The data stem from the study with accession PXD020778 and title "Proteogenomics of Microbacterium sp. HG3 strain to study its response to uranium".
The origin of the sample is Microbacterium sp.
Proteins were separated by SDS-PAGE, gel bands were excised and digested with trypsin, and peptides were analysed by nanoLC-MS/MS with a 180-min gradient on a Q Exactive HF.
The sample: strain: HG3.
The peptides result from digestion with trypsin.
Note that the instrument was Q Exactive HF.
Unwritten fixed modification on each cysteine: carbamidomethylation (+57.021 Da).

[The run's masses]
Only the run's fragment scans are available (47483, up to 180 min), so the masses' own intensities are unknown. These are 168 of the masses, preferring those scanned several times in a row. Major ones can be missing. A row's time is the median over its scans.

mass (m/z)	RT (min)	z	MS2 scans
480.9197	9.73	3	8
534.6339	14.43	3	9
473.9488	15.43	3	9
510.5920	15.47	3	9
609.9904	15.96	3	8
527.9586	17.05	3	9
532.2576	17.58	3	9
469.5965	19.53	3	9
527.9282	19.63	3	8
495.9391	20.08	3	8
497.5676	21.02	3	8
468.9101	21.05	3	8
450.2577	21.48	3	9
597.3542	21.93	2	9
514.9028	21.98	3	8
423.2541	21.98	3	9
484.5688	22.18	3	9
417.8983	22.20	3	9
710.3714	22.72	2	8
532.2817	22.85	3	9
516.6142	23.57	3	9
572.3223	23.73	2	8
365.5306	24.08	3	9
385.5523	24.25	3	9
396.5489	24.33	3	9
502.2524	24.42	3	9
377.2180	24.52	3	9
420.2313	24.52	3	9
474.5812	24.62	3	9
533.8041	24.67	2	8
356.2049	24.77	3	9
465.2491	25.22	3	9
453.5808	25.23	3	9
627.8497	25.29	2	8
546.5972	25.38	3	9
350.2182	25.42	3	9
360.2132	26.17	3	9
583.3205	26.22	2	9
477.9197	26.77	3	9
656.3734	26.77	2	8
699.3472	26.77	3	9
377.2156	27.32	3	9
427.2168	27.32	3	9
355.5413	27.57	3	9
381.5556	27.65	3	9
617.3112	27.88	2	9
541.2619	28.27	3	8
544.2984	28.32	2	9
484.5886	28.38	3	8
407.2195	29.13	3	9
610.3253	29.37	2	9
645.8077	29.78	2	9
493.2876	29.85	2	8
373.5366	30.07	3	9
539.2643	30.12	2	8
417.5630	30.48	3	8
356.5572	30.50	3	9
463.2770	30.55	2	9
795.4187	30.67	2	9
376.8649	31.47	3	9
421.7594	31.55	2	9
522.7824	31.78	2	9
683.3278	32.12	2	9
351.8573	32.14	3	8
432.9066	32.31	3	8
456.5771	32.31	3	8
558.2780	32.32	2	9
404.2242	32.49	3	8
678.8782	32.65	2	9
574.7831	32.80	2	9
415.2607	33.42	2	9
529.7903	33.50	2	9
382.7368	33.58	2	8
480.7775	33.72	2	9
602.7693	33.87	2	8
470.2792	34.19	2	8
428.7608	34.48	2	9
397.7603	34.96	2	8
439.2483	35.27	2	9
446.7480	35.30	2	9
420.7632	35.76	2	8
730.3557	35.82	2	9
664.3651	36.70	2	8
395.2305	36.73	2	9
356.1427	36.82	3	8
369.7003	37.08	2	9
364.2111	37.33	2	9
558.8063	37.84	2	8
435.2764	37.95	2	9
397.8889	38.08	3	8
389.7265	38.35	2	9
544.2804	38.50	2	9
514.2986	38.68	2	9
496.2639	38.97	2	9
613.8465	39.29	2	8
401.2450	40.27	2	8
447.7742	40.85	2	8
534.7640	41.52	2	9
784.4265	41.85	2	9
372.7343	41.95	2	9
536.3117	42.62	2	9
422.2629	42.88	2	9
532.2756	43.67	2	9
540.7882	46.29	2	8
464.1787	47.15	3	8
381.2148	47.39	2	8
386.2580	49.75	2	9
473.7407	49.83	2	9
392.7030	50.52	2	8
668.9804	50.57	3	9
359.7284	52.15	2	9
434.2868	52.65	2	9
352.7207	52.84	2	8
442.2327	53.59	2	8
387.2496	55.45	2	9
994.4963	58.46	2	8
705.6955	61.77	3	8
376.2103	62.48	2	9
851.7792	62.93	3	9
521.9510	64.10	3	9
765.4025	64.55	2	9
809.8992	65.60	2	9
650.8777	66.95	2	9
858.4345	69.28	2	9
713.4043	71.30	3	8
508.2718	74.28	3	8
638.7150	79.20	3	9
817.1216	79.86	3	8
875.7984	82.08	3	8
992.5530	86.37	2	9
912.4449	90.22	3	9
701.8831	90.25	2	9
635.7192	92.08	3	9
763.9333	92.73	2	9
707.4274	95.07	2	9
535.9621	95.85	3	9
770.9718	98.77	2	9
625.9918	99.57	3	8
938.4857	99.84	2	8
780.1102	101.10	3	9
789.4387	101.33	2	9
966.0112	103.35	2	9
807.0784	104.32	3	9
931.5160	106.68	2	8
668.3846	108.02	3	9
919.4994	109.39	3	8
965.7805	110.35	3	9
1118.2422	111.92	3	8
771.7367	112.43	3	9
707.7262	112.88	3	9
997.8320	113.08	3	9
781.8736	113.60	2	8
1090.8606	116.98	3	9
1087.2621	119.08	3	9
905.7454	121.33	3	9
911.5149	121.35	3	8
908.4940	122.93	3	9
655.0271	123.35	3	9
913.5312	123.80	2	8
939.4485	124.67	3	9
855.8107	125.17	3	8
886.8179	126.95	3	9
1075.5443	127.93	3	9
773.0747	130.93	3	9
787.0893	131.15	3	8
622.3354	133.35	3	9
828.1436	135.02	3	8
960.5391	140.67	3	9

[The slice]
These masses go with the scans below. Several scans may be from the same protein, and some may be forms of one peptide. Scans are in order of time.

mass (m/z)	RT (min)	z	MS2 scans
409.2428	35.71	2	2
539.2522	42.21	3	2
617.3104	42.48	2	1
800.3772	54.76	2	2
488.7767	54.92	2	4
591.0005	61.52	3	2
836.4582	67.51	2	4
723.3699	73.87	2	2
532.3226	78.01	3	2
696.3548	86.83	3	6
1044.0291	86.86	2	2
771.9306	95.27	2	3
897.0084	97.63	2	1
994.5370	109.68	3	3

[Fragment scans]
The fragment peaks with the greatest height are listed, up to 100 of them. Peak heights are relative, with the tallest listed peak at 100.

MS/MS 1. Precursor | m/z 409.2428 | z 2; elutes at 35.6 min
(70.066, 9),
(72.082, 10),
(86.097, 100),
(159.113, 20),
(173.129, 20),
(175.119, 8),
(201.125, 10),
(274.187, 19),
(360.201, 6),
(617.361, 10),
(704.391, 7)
Ions assigned: imm V = 72.082; imm L/I = 86.097; a2 = 173.129; y1 = 175.119; b2 = 201.125; y2 = 274.187; y5 = 617.361; y6 = 704.391
Candidate: LSLTEVR
Probability: 98%

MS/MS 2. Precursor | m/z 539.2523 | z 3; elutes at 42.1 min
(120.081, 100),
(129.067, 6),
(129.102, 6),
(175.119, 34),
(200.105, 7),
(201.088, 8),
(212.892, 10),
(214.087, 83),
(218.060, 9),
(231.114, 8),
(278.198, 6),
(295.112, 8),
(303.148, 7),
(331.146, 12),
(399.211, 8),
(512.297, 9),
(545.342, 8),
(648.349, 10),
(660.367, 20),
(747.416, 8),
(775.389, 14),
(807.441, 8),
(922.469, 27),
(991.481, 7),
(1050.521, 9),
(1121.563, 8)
Ions assigned: imm F = 120.081; internal-AG = 129.067; y1 = 175.119; internal-AAG = 200.105; internal-EA = 201.088; b2-CH4SO = 231.114; b2 = 295.112; y4 = 545.342; y5 = 660.367; y6 = 807.441; y7 = 922.469; y9 = 1050.521; y10 = 1121.563
Candidate: FM[+15.9949]EAAGADFDELKR
Probability: 99%

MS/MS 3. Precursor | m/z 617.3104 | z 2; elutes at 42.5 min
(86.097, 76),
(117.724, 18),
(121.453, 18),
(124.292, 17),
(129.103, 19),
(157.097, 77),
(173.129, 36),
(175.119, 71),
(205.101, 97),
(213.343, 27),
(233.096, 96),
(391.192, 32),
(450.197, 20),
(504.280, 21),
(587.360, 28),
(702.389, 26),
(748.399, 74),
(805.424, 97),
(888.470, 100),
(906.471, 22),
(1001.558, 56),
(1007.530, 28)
Ions assigned: imm L/I = 86.097; y1 = 175.119; y3 = 391.192; y4 = 504.280; y6 = 748.399; y7 = 805.424; y8-H2O = 888.470; y8 = 906.471; y9 = 1007.530
Candidate: EPTTGPFLSER
Probability: 99%

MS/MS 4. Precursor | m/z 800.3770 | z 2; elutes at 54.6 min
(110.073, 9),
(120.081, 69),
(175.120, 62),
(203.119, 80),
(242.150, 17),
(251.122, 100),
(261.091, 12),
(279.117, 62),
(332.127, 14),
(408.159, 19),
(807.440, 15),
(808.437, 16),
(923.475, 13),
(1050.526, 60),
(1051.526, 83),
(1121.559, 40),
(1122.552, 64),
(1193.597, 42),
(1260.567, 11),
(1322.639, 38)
Against scan 2, this peptide measures about 16.00 Da lighter. Recurring here: that scan's y1, y6, y9 and y10. Shifted by that mass: scan 2's b2 to 279.117.
Ions assigned: imm F = 120.081; y1 = 175.120; a2 = 251.122; internal-ME = 261.091; b2 = 279.117; internal-MEA = 332.127; b3 = 408.159; y6 = 807.440; y6 iso1 = 808.437; y9 = 1050.526; y10 = 1121.559
Candidate: FMEAAGADFDELKR
Probability: 90%

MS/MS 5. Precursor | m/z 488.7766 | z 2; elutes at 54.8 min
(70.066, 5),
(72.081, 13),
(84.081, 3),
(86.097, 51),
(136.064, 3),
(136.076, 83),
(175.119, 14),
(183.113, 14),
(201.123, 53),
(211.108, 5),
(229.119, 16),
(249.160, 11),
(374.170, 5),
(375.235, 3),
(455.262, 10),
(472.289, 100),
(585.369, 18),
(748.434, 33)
Ions assigned: imm P = 70.066; imm V = 72.081; imm L/I = 86.097; imm Y = 136.076; y1 = 175.119; a2 = 201.123; b2-H2O = 211.108; b2 = 229.119; b3-H2O = 374.170; y3 = 375.235; y4-NH3 = 455.262; y4 = 472.289; y5 = 585.369; y6 = 748.434
Candidate: EVYLPLSR
Probability: 99%

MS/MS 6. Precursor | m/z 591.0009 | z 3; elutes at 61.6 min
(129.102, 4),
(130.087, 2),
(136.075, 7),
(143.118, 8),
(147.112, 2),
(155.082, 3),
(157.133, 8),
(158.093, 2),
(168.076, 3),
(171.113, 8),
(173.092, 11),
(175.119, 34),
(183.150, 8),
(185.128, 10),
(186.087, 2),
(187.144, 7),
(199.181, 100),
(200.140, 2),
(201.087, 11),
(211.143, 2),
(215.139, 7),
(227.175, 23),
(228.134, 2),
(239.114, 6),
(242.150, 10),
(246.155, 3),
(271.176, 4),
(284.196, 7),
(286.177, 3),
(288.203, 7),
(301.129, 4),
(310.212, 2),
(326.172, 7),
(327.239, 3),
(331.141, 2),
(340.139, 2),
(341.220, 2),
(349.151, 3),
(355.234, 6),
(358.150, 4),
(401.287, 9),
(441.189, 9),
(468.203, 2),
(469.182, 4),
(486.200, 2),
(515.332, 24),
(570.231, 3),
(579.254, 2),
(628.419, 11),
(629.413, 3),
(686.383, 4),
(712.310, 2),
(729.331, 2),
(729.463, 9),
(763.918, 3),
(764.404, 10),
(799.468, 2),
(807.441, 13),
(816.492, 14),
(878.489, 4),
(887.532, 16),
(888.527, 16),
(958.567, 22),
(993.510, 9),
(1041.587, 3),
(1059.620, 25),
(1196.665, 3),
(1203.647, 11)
Ions assigned: imm Y = 136.075; internal-TA-H2O = 155.082; y1-NH3 = 158.093; internal-TA = 173.092; y1 = 175.119; internal-QG = 186.087; internal-TL-CO = 187.144; a2 = 199.181; internal-LN-CO = 200.140; internal-TL = 215.139; b2 = 227.175; internal-LN = 228.134; internal-HT = 239.114; internal-LQ = 242.150; y2-NH3 = 271.176; y2 = 288.203; internal-YH = 301.129; a3 = 327.239; internal-LNL = 341.220; internal-QGY = 349.151; b3 = 355.234; internal-GYH = 358.150; y3 = 401.287; y4 = 515.332; y5 = 628.419; y6 = 729.463; y14-NH3++ = 764.404; y7-NH3 = 799.468; y7 = 816.492; y8 = 887.532; y8 iso1 = 888.527; y9 = 958.567; y10 = 1059.620; y11 = 1196.665
Candidate: LLQGYHTAASTLNLIR
Probability: 99%

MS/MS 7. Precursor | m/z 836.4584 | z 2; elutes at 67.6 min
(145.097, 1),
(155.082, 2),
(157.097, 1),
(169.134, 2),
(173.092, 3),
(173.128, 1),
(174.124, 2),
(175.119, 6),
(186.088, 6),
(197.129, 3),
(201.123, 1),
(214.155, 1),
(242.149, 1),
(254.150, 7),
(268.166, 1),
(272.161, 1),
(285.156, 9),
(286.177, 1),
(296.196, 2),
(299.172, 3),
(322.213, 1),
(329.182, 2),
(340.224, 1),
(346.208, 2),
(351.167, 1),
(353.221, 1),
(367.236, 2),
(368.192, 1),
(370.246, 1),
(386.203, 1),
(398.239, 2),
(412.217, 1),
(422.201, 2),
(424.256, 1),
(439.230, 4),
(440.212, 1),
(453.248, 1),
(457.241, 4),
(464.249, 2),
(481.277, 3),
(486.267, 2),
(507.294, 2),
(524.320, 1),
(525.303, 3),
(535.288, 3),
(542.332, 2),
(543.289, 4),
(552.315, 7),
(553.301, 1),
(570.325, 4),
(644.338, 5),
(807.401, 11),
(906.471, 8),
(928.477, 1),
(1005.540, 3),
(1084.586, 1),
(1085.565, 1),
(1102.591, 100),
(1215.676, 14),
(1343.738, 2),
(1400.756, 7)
Ions assigned: a2 = 145.097; b2-H2O = 155.082; internal-VG = 157.097; internal-PV-CO = 169.134; b2 = 173.092; internal-TV-CO = 173.128; y1 = 175.119; internal-GQ = 186.088; internal-PV = 197.129; internal-TV = 201.123; internal-QL-CO = 214.155; internal-QL = 242.149; b3-H2O = 254.150; b3 = 272.161; internal-VGQ = 285.156; internal-PVV = 296.196; internal-GQL = 299.172; b4 = 329.182; internal-TVGQ = 386.203; internal-VGQL = 398.239; b5-H2O = 439.230; b5-NH3 = 440.212; b5 = 457.241; y4 = 486.267; a6 = 542.332; y5 = 543.289; b6-H2O = 552.315; b6-NH3 = 553.301; b6 = 570.325; y6 = 644.338; y7 = 807.401; y8 = 906.471; y9 = 1005.540; y10-H2O = 1084.586; y10-NH3 = 1085.565; y10 = 1102.591; y11 = 1215.676; y12 = 1343.738; y13 = 1400.756
Candidate: ATVGQLPVVYTGPVDR
Probability: 99%

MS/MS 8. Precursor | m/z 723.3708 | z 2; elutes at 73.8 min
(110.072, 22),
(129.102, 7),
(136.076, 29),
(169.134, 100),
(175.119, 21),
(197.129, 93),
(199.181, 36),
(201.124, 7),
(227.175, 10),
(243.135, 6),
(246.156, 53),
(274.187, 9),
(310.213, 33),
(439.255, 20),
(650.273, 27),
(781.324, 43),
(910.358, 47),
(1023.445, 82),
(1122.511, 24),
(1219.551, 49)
Ions assigned: internal-PV-CO = 169.134; y1 = 175.119; internal-PV = 197.129; a2 = 199.181; b2 = 227.175; internal-LE = 243.135; y2 = 246.156; internal-LPV = 310.213; internal-PVLE = 439.255; y6 = 650.273; y7 = 781.324; y8 = 910.358; y9 = 1023.445; y10 = 1122.511; y11 = 1219.551
Candidate: ILPVLEMSSDDAR
Probability: 99%

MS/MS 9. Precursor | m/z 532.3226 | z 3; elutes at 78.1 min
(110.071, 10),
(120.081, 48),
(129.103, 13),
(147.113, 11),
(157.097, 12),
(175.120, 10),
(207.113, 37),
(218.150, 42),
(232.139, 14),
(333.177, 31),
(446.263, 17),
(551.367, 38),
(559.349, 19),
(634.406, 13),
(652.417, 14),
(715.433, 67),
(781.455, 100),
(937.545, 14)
Ions assigned: y1-H2O = 129.103; y1 = 147.113; internal-VG = 157.097; y2 = 218.150; y3 = 333.177; y4 = 446.263; b5 = 551.367; y5 = 559.349; b6-H2O = 634.406; b6 = 652.417; y7 = 715.433; b7 = 781.455; b9 = 937.545
Candidate: LRAPLTEVGVLLDAK
Probability: 99%

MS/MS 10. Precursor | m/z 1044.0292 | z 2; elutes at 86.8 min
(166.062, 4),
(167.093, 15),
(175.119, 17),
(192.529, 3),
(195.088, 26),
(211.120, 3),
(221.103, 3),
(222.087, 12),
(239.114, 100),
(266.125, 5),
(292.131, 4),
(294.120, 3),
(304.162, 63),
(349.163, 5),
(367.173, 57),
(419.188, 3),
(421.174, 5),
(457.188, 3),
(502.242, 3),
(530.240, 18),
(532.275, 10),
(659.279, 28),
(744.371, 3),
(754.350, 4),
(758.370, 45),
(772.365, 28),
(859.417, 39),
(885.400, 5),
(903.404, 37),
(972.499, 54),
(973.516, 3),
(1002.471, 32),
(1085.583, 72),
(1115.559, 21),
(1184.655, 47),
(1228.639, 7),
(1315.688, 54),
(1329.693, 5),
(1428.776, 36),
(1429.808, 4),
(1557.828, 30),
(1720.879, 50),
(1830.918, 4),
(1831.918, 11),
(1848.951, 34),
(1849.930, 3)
Ions assigned: y1 = 175.119; a2 = 211.120; b2-H2O = 221.103; b2 = 239.114; internal-HQ = 266.125; internal-QY = 292.131; y2 = 304.162; b3-H2O = 349.163; b3 = 367.173; y3 = 419.188; internal-QYE = 421.174; a4 = 502.242; b4 = 530.240; y4 = 532.275; b5 = 659.279; a6 = 744.371; b6-H2O = 754.350; y6 = 758.370; b6 = 772.365; y7 = 859.417; b7-H2O = 885.400; b7 = 903.404; y8 = 972.499; b8 = 1002.471; y9 = 1085.583; b9 = 1115.559; y10 = 1184.655; b10 = 1228.639; y11 = 1315.688; b11 = 1329.693; y12 = 1428.776; y13 = 1557.828; y14 = 1720.879; y15-H2O = 1830.918; y15-NH3 = 1831.918; y15 = 1848.951
Candidate: THQYELMVILTPEIDER
Probability: 99%

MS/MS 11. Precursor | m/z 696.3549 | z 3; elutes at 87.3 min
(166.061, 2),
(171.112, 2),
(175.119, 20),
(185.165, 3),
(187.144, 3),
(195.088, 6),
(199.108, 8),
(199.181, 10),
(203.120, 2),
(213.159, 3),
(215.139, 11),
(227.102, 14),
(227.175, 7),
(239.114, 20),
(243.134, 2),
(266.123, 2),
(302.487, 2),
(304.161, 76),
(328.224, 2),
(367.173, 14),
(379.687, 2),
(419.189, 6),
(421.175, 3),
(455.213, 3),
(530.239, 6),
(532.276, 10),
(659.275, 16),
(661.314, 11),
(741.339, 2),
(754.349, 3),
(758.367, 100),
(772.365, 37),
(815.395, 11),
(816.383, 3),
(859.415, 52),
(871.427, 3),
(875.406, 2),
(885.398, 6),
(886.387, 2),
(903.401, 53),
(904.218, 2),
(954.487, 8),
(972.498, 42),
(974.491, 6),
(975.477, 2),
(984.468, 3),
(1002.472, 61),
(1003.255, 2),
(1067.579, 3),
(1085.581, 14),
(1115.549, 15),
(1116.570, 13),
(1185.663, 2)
Same neutral mass as scan 10, in a different charge state. The peaks in common include that scan's y1, y2, y3, y4, y6, y7, y8 and y9.
Ions assigned: internal-TP-CO = 171.112; y1 = 175.119; internal-VI-CO = 185.165; internal-LT-CO = 187.144; internal-TP = 199.108; internal-IL-CO = 199.181; internal-VI = 213.159; internal-LT = 215.139; internal-PE = 227.102; internal-IL = 227.175; b2 = 239.114; internal-EL = 243.134; internal-HQ = 266.123; y2 = 304.161; internal-ILT = 328.224; b3 = 367.173; y6++ = 379.687; y3 = 419.189; internal-QYE = 421.175; internal-PEID = 455.213; b4 = 530.239; y4 = 532.276; b5 = 659.275; y5 = 661.314; y6-NH3 = 741.339; b6-H2O = 754.349; y6 = 758.367; b6 = 772.365; y7 = 859.415; a7 = 875.406; b7-H2O = 885.398; b7 = 903.401; y8-H2O = 954.487; y8 = 972.498; b8-H2O = 984.468; b8 = 1002.472; y9-H2O = 1067.579; y9 = 1085.581; b9 = 1115.549
Candidate: THQYELMVILTPEIDER
Probability: 99%

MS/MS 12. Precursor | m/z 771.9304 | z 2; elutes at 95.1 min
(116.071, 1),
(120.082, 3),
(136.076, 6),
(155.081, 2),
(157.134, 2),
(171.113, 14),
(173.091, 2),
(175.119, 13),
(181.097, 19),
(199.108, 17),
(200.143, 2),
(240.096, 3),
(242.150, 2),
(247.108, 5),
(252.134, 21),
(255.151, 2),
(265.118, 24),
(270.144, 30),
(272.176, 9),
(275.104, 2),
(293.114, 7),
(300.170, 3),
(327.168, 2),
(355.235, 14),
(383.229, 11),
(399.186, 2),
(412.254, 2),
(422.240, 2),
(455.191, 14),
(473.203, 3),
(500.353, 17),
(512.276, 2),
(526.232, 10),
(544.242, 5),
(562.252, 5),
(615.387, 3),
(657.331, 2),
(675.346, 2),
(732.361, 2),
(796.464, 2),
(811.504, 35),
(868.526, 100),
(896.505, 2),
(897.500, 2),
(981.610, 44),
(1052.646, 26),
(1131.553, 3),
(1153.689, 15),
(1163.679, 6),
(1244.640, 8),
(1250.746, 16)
Ions assigned: imm Y = 136.076; internal-GP = 155.081; internal-IG = 171.113; internal-TA = 173.091; y1 = 175.119; internal-PT-H2O = 181.097; internal-PT = 199.108; internal-AIG = 242.150; internal-PTA-H2O = 252.134; a2 = 265.118; internal-PTA = 270.144; b2-H2O = 275.104; b2 = 293.114; internal-PTAI = 383.229; b4-H2O = 473.203; y4 = 500.353; b5-H2O = 544.242; b5 = 562.252; y5 = 615.387; b6-H2O = 657.331; b7 = 732.361; y7 = 811.504; y8 = 868.526; y9 = 981.610; y10 = 1052.646; y11 = 1153.689; y12 = 1250.746
Candidate: EYPTAIGPVDLLVR
Probability: 99%

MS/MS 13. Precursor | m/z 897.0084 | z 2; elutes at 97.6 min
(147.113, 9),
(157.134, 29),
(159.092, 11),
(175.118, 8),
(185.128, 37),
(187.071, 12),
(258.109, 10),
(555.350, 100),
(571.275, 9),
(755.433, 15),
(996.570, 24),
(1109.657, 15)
Ions assigned: y1 = 147.113; a2 = 157.134; b2 = 185.128; y5 = 555.350; b6 = 571.275; y7 = 755.433; y9 = 996.570; y10 = 1109.657
Candidate: AIVDGDLIQLAEPPTLK
Probability: 90%

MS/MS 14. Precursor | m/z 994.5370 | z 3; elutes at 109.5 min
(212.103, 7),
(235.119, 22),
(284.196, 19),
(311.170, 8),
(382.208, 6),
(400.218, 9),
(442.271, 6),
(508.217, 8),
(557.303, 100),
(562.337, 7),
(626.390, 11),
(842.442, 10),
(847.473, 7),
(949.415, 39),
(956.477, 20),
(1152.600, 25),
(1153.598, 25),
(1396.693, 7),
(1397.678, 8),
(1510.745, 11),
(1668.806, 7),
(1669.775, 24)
Ions assigned: internal-PH = 235.119; b3 = 284.196; internal-PVN = 311.170; b5 = 442.271; y5 = 557.303; internal-PHTLI = 562.337; b7 = 626.390; y8 = 842.442; y9 = 956.477; y11 = 1152.600; y11 iso1 = 1153.598; y13 = 1396.693
Candidate: LGIASALLGDPHTLILDEPVNGLDPEGVR
Probability: 90%

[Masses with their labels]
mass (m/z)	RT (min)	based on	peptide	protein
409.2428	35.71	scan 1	LSLTEVR	coaA
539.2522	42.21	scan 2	FM[+15.9949]EAAGADFDELKR	3-deoxy-7-phosphoheptulonate synthase class II (A0ACD4B9R7)
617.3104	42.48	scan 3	EPTTGPFLSER	Sugar ABC transporter ATP-binding protein (A0ACD4B5C2)
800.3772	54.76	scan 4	FMEAAGADFDELKR	3-deoxy-7-phosphoheptulonate synthase class II (A0ACD4B9R7)
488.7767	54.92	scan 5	EVYLPLSR	coaA
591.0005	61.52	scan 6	LLQGYHTAASTLNLIR	3-deoxy-7-phosphoheptulonate synthase class II (A0ACD4B9R7)
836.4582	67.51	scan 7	ATVGQLPVVYTGPVDR	-
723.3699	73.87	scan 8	ILPVLEMSSDDAR	-
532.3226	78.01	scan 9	LRAPLTEVGVLLDAK	ABC transporter ATP-binding protein (A0ACD4B3V4)
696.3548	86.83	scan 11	THQYELMVILTPEIDER	rpsF
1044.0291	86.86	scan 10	THQYELMVILTPEIDER	rpsF
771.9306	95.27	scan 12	EYPTAIGPVDLLVR	nucS
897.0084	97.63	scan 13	AIVDGDLIQLAEPPTLK	-
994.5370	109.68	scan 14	LGIASALLGDPHTLILDEPVNGLDPEGVR	ABC transporter ATP-binding protein (A0ACD4B3V4)

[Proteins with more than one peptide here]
- Scans 1 and 5: 2 peptides of Type I pantothenate kinase (coaA, A0ACD4B8N1, Microbacterium maritypicum). These scans cover residues 50-64 of its 317 residues.
- Scans 2, 4 and 6: 2 peptides of 3-deoxy-7-phosphoheptulonate synthase class II (NMQ05_07105, A0ACD4B9R7, Microbacterium maritypicum). These scans cover residues 156-171 and 213-226 of its 446 residues.
- Scans 9 and 14: 2 peptides of ABC transporter ATP-binding protein (NMQ05_13590, A0ACD4B3V4, Microbacterium maritypicum). These scans cover residues 68-82 and 136-164 of its 303 residues.